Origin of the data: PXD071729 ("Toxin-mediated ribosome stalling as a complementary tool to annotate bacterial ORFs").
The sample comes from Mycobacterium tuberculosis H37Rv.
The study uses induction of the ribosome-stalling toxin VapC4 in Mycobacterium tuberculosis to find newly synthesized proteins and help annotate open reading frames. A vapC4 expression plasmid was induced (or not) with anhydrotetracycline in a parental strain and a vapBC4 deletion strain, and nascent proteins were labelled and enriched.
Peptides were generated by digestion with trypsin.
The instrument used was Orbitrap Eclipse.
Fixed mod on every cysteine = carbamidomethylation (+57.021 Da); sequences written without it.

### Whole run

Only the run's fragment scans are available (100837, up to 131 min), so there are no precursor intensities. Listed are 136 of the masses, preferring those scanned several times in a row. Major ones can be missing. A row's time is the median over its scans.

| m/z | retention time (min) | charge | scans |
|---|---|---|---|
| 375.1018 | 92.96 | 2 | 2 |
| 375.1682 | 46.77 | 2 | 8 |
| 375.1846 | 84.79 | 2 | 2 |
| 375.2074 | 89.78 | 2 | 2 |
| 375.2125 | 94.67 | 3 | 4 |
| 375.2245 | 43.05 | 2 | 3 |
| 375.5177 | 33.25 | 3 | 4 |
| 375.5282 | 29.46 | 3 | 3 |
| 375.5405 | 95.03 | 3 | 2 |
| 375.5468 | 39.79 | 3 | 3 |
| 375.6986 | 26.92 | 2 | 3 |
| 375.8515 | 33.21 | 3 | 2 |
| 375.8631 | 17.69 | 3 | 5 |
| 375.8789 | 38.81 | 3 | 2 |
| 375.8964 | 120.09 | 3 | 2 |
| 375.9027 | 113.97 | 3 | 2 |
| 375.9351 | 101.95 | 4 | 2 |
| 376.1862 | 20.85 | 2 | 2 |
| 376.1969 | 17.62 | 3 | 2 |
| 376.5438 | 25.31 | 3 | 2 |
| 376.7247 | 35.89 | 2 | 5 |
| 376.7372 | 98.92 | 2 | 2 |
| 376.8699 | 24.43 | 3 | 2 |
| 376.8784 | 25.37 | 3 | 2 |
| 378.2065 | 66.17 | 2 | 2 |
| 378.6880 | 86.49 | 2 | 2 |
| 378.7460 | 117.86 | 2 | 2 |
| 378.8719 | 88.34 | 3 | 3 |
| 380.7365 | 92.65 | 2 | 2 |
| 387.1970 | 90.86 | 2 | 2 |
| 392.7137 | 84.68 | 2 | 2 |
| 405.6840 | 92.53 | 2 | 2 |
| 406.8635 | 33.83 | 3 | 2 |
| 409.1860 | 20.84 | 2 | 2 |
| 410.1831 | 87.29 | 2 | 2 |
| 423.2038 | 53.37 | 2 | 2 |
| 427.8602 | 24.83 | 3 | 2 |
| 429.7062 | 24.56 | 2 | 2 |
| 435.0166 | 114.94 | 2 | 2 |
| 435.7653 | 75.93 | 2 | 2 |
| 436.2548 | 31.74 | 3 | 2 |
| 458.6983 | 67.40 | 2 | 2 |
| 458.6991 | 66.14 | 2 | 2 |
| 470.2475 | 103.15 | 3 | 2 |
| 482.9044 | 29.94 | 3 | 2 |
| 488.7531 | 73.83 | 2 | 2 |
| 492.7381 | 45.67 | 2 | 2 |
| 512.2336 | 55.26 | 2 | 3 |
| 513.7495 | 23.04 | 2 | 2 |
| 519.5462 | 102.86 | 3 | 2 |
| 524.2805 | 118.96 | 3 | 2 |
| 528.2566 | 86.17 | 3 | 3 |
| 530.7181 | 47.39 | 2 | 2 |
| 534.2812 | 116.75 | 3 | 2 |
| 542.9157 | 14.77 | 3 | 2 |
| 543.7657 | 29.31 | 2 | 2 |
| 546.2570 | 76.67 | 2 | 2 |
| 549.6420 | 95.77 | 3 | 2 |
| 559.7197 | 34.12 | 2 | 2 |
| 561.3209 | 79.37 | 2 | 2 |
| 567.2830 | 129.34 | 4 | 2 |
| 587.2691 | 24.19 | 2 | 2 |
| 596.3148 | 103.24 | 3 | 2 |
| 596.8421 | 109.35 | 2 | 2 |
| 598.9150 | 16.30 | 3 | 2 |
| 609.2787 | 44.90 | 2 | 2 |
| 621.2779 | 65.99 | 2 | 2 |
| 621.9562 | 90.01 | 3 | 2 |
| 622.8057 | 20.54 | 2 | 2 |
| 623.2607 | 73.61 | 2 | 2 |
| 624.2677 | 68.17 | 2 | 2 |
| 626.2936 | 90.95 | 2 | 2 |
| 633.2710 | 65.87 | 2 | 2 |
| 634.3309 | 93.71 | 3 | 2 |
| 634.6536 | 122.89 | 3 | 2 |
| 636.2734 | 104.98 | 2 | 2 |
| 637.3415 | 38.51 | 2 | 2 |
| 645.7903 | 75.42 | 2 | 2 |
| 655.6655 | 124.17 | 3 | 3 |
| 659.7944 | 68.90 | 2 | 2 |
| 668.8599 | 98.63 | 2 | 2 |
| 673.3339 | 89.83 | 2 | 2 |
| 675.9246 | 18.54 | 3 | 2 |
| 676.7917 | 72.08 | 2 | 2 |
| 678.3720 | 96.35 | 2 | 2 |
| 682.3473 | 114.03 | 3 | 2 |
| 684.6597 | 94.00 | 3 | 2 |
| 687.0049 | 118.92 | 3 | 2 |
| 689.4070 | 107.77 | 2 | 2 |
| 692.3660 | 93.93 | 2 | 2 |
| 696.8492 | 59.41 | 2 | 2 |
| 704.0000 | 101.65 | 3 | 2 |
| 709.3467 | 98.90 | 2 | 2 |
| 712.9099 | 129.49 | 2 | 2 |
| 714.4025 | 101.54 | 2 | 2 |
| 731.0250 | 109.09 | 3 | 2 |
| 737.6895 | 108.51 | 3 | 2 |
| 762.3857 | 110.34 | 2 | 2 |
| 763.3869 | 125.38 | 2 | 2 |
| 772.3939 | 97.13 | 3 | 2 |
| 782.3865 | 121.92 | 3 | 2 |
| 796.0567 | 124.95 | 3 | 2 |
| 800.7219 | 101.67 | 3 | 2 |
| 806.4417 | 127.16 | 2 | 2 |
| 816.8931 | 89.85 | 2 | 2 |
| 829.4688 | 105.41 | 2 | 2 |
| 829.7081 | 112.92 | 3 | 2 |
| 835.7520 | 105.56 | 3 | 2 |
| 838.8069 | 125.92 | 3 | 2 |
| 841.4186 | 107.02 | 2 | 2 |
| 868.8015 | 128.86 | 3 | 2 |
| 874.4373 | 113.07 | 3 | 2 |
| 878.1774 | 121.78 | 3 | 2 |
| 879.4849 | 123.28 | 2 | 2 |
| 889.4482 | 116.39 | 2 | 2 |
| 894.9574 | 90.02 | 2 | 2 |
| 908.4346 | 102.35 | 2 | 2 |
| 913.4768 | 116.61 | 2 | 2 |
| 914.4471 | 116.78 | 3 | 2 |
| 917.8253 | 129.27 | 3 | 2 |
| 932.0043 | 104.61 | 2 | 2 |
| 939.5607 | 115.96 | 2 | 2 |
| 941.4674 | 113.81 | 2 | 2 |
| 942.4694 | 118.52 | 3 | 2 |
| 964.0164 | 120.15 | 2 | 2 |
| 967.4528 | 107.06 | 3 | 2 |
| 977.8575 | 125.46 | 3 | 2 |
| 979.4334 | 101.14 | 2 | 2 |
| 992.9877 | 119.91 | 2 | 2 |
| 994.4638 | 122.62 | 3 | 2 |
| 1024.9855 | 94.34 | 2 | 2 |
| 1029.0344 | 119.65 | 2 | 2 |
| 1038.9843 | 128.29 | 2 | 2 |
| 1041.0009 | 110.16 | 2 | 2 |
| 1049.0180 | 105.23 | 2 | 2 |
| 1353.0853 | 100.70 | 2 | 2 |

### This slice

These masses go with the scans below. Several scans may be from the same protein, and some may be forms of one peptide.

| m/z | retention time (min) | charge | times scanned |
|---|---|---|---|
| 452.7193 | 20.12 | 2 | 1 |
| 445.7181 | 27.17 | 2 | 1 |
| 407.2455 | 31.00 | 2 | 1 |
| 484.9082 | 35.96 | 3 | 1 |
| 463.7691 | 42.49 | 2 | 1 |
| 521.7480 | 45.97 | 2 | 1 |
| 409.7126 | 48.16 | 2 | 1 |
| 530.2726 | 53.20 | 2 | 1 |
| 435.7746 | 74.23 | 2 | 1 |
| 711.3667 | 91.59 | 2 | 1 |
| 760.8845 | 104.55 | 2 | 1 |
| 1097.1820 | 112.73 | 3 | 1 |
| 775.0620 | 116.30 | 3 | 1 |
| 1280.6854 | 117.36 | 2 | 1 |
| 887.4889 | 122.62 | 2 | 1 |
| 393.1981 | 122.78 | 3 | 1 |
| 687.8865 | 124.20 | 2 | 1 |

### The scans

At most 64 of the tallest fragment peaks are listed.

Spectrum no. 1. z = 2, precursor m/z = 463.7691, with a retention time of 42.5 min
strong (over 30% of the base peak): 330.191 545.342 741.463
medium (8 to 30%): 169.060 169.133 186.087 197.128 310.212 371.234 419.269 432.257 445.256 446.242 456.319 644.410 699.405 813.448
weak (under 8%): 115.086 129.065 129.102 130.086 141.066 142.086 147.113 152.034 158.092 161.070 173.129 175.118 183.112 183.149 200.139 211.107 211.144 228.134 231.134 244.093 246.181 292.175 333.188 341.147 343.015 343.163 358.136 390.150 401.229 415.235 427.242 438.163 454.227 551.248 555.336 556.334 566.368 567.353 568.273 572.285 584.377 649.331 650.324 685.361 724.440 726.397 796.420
Candidates, best first:
#1 INDQPLVK - almost certain, 99%
Protein: Probable membrane protein (Rv0686, I6XVZ6)
Identified fragments: y1-H2O 129.102 | y1-NH3 130.086 | y1 147.113 | a2 200.139 | b2-NH3 211.107 | b2 228.134 | y2 246.181 | b3 343.163 | y4 456.319 | b5-NH3 551.248 | y5-NH3 567.353 | b5 568.273 | y5 584.377 | y6 699.405 | y7-NH3 796.420 | y7 813.448
Looks chimeric with: GQPVLVGTR, charge 2, m/z 463.78; its peaks: y1 175.118 | b2 186.087 | y3 333.188 | y4 432.257 | y5 545.342 | y6 644.410 | y7 741.463

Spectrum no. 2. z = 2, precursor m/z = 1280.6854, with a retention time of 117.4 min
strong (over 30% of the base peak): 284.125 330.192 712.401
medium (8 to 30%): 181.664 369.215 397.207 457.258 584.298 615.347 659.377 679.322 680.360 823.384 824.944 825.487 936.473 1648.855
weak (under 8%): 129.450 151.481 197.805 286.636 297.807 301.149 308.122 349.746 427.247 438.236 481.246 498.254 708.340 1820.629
Candidates, best first:
#1 LTPGEISLTPPDDLGIDIPPSGVQK picked at isotope +1 - about even, 60%
Protein: ESX-1 secretion system protein EccCa1 (eccCa1, P9WNB3), if the peptide is right
Identified fragments: int. PGE 284.125 | b4 369.215 | int. PGEI 397.207 | int. PPSGV 438.236 | b5 498.254 | y6 615.347 | b7-H2O 680.360 | y7 712.401 | y8 825.487

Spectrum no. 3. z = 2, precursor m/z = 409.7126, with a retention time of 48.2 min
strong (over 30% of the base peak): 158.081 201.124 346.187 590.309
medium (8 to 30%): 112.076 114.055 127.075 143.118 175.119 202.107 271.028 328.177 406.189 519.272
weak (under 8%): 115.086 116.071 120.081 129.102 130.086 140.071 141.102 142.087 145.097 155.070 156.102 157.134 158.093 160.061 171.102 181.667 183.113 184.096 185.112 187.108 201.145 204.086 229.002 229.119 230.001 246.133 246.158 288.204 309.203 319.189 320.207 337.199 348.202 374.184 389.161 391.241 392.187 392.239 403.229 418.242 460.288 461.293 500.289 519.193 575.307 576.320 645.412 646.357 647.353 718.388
Candidates, best first:
#1 DLALCAR - almost certain, 99%
Protein: Uncharacterized oxidoreductase Rv0945 (Rv0945, P9WGR7)
Identified fragments: y1-NH3 158.093 | y1 175.119 | a2 201.124 | b2 229.119 | y2 246.158 | y3-NH3 389.161 | y3 406.189 | y4 519.272 | y5 590.309

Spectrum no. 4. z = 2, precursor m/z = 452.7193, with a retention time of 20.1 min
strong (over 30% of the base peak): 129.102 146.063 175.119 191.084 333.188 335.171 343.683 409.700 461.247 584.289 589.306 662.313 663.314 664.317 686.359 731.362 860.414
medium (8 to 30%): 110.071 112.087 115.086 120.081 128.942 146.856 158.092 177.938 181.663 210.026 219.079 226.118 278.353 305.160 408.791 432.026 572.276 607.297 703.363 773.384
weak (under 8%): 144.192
Candidates, best first:
#1 MSPQQASR - almost certain, 99%
Protein: ESX-1 secretion system protein EccCa1 (eccCa1, P9WNB3)
Identified fragments: R-NH3 immonium 112.087 | y1-NH3 158.092 | y1 175.119 | a2 191.084 | b2 219.079 | int. PQ 226.118 | y3 333.188 | y6-NH3++ 335.171 | y6++ 343.683 | y4 461.247 | y5-NH3 572.276 | y5 589.306 | y6 686.359 | y7 773.384

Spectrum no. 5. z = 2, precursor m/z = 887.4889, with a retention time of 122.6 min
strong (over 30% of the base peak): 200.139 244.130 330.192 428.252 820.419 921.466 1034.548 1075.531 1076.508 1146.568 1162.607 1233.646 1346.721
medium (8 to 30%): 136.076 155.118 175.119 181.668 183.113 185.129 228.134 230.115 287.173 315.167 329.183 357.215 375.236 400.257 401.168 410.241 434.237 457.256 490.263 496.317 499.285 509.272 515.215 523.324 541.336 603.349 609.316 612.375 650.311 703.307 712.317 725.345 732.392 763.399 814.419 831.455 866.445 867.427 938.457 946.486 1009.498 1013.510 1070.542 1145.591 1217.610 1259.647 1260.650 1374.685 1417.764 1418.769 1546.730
Candidates, best first:
#1 SGVLALAQITGLSETGTR - almost certain, 99%
Protein: Probable membrane protein (Rv0686, I6XVZ6)
Identified fragments: y1 175.119 | int. LA 185.129 | b3 244.130 | b4 357.215 | a5 400.257 | b5-H2O 410.241 | b5 428.252 | y4 434.237 | b6-H2O 523.324 | b6 541.336 | b7 612.375 | y6 650.311 | y7 763.399 | y8 820.419 | y9 921.466 | y10 1034.548 | y11-NH3 1145.591 | y11 1162.607 | y12 1233.646 | y13 1346.721 | y14 1417.764 | y14 isotope 1418.769
Looks chimeric with: NIGDDIAEDVEIDLSR, charge 2, m/z 887.43; its peaks: b2 228.134 | y3 375.236 | y4 490.263 | b5 515.215 | y5 603.349 | y6 732.392 | y7 831.455 | y8 946.486 | y9 1075.531 | y10 1146.568 | y11 1259.647 | y12 1374.685 | y14 1546.730

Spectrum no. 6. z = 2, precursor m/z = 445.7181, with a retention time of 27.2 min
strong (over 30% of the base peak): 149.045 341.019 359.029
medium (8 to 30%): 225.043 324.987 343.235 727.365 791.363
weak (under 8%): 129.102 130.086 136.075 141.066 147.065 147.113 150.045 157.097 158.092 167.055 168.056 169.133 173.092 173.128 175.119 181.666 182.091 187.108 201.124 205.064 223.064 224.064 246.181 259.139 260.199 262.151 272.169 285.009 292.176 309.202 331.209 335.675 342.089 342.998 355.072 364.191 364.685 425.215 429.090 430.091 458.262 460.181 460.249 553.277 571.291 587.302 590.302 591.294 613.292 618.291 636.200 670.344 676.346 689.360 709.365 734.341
Candidates, best first:
#1 VGM(ox)EDPVK - highly likely, 90%
Protein: ESX-1 secretion system protein EccCa1 (eccCa1, P9WNB3)
Identified fragments: a2 129.102 | y1-NH3 130.086 | y1 147.113 | b2 157.097 | y2 246.181 | y3 343.235 | y4 458.262 | y5 587.302 | y6-CH4SO 670.344 | y7-CH4SO 727.365 | y6 734.341 | y7 791.363

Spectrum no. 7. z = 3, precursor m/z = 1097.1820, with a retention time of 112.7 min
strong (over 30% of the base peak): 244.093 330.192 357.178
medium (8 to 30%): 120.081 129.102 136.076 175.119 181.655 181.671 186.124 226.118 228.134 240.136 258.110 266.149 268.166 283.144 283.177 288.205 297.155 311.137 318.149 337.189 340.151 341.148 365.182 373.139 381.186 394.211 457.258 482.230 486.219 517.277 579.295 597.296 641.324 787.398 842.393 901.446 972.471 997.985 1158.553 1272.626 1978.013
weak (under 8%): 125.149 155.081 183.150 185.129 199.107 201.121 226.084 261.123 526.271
Candidates, best first:
#1 FSTFYISGPYMPPAAGVETNGEAGGPGQQTTR picked at isotope +1 - about even, 60%
Protein: ESX-1 secretion system protein EccCa1 (eccCa1, P9WNB3), if the peptide is right
Identified fragments: F immonium 120.081 | Y immonium 136.076 | y1 175.119 | b3-H2O 318.149 | y7++ 394.211 | y7 787.398 | y9 901.446 | y10 972.471 | y21++ 997.985 | y12 1158.553

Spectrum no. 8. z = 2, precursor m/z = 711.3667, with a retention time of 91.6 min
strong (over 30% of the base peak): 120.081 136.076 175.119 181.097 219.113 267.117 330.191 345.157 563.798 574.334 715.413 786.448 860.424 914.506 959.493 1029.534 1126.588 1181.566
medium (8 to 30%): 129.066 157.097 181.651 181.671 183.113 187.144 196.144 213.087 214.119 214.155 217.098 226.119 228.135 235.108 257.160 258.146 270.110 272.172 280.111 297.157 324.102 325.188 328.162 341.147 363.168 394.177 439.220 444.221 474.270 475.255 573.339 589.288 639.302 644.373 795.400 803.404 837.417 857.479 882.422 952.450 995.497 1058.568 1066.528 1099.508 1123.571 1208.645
Candidates, best first:
#1 VGAAGALSGVAEYEK - highly likely, 90%
Protein: ESX-1 secretion system protein EccCa1 (eccCa1, P9WNB3)
Identified fragments: Y immonium 136.076 | b2 157.097 | b3 228.135 | y2-H2O 258.146 | y3 439.220 | y12-NH3++ 589.288 | y5 639.302 | y7 795.400 | y8 882.422 | y9 995.497 | y10 1066.528 | y11 1123.571
Looks chimeric with: GAFSVVGGGDSAAAVR, charge 2, m/z 710.86; its peaks: b2 129.066 | y1 175.119 | b4 363.168 | y6 574.334 | y9 803.404 | y10 860.424 | y11 959.493

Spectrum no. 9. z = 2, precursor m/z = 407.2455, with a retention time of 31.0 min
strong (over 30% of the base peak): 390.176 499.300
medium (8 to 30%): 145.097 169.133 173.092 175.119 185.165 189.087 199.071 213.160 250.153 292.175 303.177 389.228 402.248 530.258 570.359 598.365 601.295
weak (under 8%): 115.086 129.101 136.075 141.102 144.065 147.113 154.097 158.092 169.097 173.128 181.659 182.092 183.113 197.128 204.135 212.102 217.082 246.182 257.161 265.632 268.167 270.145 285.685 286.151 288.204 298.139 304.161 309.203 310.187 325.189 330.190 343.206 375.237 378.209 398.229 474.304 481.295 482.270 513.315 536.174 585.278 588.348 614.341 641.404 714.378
Candidates, best first:
#1 TAAPAVVGK - more likely than not, 65%
Protein: Probable arsenic-transport integral membrane protein ArsC (arsC, I6X4W4), if the peptide is right
Identified fragments: y1-H2O 129.101 | a2 145.097 | y1 147.113 | b2 173.092 | y2 204.135 | y6++ 285.685 | y6 570.359 | y7 641.404

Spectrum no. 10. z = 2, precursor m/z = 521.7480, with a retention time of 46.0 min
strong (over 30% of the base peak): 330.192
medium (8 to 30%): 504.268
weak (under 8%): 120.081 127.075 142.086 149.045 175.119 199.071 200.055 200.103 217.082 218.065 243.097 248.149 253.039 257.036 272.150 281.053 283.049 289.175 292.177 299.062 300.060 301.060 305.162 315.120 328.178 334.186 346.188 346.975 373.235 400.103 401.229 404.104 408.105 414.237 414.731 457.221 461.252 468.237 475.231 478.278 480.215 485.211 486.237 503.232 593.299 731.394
Candidates, best first:
#1 GGSTFLGM(ox)EK - about even, 60%
Protein: ESX-1 secretion system protein EccCa1 (eccCa1, P9WNB3), if the peptide is right
Identified fragments: F immonium 120.081 | y4 480.215 | y5 593.299

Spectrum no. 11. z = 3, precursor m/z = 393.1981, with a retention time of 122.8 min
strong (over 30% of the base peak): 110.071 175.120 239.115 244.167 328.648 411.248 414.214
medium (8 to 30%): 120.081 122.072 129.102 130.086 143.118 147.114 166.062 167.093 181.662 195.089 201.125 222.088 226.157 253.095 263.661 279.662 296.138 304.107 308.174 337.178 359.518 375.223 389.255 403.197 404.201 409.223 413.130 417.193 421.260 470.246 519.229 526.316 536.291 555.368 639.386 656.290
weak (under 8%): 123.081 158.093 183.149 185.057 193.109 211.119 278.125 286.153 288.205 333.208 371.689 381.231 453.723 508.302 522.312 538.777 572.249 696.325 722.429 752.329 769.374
Candidates, best first:
#1 THGLIHDCPK - almost certain, 99%
Protein: ESX-1 secretion system protein EccCa1 (eccCa1, P9WNB3)
Identified fragments: H immonium 110.071 | y1-H2O 129.102 | y1-NH3 130.086 | y1 147.114 | a2 211.119 | y2-H2O 226.157 | b2 239.115 | y2 244.167 | b3-H2O 278.125 | b3 296.138 | int. HGL 308.174 | y5++ 328.648 | y9+++ 359.518 | a4 381.231 | y3 404.201 | b4 409.223 | int. HDC 413.130 | int. HGLI 421.260 | y8++ 470.246 | y4 519.229 | b5 522.312 | y9++ 538.777 | y5 656.290 | y6 769.374

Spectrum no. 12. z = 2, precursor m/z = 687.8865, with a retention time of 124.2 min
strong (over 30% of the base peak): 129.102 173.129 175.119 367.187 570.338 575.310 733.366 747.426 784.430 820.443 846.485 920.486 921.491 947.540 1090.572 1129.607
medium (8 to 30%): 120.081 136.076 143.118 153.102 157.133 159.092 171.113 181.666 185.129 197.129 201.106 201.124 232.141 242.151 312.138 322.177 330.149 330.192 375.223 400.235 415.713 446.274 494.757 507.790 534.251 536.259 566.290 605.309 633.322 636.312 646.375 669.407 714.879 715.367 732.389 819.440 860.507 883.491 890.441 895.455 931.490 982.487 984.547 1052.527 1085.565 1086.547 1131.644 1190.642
Candidates, best first:
#1 LAGWSITGTILDK - almost certain, 99%
Protein: ESX-1 secretion system protein EccCa1 (eccCa1, P9WNB3)
Identified fragments: y1-H2O 129.102 | a2 157.133 | W immonium 159.092 | b2 185.129 | b3 242.151 | y3 375.223 | y6 646.375 | y7 747.426 | y8 860.507 | y9 947.540 | y11 1190.642
Looks chimeric with: VAAAGFDTMLVTVDVPVAGAR, charge 3, m/z 687.37; its peaks: b2 171.113 | y1 175.119 | y6 570.338 | y7 669.407 | y8 784.430 | y10 984.547

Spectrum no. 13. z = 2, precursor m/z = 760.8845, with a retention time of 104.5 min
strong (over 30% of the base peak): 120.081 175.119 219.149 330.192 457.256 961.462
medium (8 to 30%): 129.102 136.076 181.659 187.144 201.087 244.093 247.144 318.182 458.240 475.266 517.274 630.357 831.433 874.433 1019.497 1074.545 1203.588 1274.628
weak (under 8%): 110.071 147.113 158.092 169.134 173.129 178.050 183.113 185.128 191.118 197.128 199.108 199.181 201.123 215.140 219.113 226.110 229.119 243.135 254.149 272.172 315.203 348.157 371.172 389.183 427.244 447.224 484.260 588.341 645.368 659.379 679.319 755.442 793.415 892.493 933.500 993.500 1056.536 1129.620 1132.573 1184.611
Candidates, best first:
#1 VFAELSDEIGGIDR - almost certain, 99%
Protein: Uncharacterized oxidoreductase Rv0945 (Rv0945, P9WGR7)
Identified fragments: F immonium 120.081 | y1-NH3 158.092 | y1 175.119 | a2 219.149 | b2 247.144 | b3 318.182 | int. FAE 348.157 | b4 447.224 | y5 517.274 | y6 630.357 | y8 874.433 | y9 961.462 | y10-H2O 1056.536 | y10 1074.545 | y11 1203.588 | y12 1274.628
Looks chimeric with: DAGMEVCCGGILGMGETLQQR, charge 3, m/z 761.34; its peaks: b3 244.093 | y5 645.368 | y7 831.433 | y9 1019.497 | y10 1132.573

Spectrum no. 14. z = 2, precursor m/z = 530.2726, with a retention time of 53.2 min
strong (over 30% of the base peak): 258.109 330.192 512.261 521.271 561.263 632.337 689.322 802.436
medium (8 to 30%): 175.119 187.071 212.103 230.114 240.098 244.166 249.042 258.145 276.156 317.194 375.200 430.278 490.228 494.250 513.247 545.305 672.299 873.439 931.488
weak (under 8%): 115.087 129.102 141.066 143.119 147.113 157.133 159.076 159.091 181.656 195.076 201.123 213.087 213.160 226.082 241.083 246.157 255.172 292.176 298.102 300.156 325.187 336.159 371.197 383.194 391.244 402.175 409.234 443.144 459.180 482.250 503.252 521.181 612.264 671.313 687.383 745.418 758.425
Candidates, best first:
#1 QEGLSDLAAR - highly likely, 90%
Protein: ESX-1 secretion system protein EccCa1 (eccCa1, P9WNB3)
Identified fragments: y1 175.119 | a2 230.114 | b2-H2O 240.098 | b2-NH3 241.083 | y2 246.157 | b2 258.109 | int. GLS 258.145 | b3-NH3 298.102 | int. EGL 300.156 | y3 317.194 | y4 430.278 | prec-H2O++ 521.271 | y5 545.305 | b6-H2O 612.264 | y6 632.337 | y7 745.418 | y8 802.436 | y9 931.488
Looks chimeric with: ADALQADAER, charge 2, m/z 530.26; its peaks: b2 187.071 | y3 375.200 | y4 490.228 | y5 561.263 | y6 689.322 | y8 873.439

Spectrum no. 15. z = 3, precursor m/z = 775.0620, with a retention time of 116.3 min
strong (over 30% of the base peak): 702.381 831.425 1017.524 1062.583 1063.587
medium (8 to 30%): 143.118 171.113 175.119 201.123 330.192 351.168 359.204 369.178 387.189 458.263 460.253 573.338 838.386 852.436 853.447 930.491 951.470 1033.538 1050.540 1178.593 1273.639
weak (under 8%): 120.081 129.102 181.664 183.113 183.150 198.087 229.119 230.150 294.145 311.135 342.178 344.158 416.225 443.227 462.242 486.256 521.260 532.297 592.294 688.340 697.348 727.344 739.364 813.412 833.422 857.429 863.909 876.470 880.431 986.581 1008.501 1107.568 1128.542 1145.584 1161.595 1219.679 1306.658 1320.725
Candidates, best first:
#1 VATDWHQLVGAQSVEEITPSR - almost certain, 99%
Protein: ESX-1 secretion system protein EccCa1 (eccCa1, P9WNB3)
Identified fragments: a2 143.118 | b2 171.113 | y1 175.119 | int. VE-CO 201.123 | int. VE 229.119 | y3-NH3 342.178 | int. GAQS 344.158 | y3 359.204 | b4-H2O 369.178 | b4 387.189 | y4-NH3 443.227 | y4 460.253 | y5 573.338 | b13-H2O++ 688.340 | b13++ 697.348 | y6 702.381 | y7-H2O 813.412 | y7 831.425 | b7 838.386 | y8 930.491 | b8 951.470 | y9 1017.524 | b9 1050.540 | b10 1107.568 | y10 1145.584 | b11 1178.593 | y12 1273.639 | b12 1306.658

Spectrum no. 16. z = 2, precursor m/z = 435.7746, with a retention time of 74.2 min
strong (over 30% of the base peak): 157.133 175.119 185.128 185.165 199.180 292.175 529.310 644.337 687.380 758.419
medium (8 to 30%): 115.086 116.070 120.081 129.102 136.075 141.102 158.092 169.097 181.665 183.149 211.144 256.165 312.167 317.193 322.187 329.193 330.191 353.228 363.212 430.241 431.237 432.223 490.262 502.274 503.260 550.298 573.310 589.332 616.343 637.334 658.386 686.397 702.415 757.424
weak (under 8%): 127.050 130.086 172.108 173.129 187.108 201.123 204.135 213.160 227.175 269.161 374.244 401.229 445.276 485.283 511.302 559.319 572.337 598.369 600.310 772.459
Candidates, best first:
#1 VIVNAGIGK - highly likely, 90%
Protein: Uncharacterized oxidoreductase Rv0945 (Rv0945, P9WGR7)
Identified fragments: y1-H2O 129.102 | y1-NH3 130.086 | a2 185.165 | y2-NH3 187.108 | y2 204.135 | b2 213.160 | y4 374.244 | y5 445.276 | y6 559.319 | y7 658.386
Looks chimeric with: IIDVTPGR, charge 2, m/z 435.76; its peaks: y1 175.119 | b2 227.175 | y3 329.193 | y4 430.241 | y5 529.310 | y6 644.337 | y7 757.424

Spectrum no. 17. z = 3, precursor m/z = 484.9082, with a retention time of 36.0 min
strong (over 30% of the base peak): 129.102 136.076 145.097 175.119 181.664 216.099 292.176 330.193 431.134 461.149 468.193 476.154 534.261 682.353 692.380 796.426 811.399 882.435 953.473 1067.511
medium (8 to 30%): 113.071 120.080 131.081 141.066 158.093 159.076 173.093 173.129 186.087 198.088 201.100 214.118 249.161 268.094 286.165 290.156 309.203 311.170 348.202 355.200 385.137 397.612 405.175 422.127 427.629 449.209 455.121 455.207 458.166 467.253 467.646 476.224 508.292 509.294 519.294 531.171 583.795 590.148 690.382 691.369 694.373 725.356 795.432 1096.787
Candidates, best first:
#1 ASGAVNAAEYESKR - almost certain, 99%
Protein: Probable membrane protein (Rv0686, I6XVZ6)
Identified fragments: a2 131.081 | Y immonium 136.076 | b2-H2O 141.066 | y1-NH3 158.093 | b2 159.076 | y1 175.119 | b3-H2O 198.088 | b3 216.099 | y4 519.294 | y9++ 534.261 | y10++ 583.795 | y5 682.353 | y6 811.399 | y7 882.435 | y8 953.473 | y9 1067.511

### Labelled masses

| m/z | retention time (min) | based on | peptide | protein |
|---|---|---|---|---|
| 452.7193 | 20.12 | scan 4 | MSPQQASR | eccCa1 |
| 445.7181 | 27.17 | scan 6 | VGM(ox)EDPVK | eccCa1 |
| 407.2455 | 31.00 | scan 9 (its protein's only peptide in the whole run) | TAAPAVVGK (uncertain) | arsC, if the peptide is right (rests on one peptide) |
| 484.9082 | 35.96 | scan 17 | ASGAVNAAEYESKR | Probable membrane protein (I6XVZ6) |
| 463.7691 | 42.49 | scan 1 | INDQPLVK | Probable membrane protein (I6XVZ6) |
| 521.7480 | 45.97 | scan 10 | GGSTFLGM(ox)EK (uncertain) | eccCa1, if the peptide is right |
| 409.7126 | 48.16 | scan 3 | DLALCAR | Rv0945 |
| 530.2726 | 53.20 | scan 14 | QEGLSDLAAR | eccCa1 |
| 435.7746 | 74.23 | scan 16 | VIVNAGIGK | Rv0945 |
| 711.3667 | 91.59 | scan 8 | VGAAGALSGVAEYEK | eccCa1 |
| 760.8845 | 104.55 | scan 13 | VFAELSDEIGGIDR | Rv0945 |
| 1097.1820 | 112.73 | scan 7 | FSTFYISGPYMPPAAGVETNGEAGGPGQQTTR picked at isotope +1 (uncertain) | eccCa1, if the peptide is right |
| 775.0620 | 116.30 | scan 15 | VATDWHQLVGAQSVEEITPSR | eccCa1 |
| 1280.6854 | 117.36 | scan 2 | LTPGEISLTPPDDLGIDIPPSGVQK picked at isotope +1 (uncertain) | eccCa1, if the peptide is right |
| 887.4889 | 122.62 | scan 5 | SGVLALAQITGLSETGTR | Probable membrane protein (I6XVZ6) |
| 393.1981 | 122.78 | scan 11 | THGLIHDCPK | eccCa1 |
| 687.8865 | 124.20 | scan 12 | LAGWSITGTILDK | eccCa1 |

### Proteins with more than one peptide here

- Scans 1, 5 and 17: 3 peptides of Probable membrane protein (Rv0686, I6XVZ6). These scans cover residues 74-99 and 245-258 of its 265 residues.
- Scans 3, 13 and 16: 3 peptides of Uncharacterized oxidoreductase Rv0945 (Rv0945, P9WGR7). These scans cover residues 33-39 and 76-98 of its 253 residues.
- Scans 4, 6, 8, 11, 12, 14 and 15: 7 peptides of ESX-1 secretion system protein EccCa1 (eccCa1, P9WNB3). These scans cover residues 206-215, 296-305, 381-388, 393-405, 413-433, 566-580 and 688-695 of its 747 residues. Scans 2, 7 and 10 may belong here too.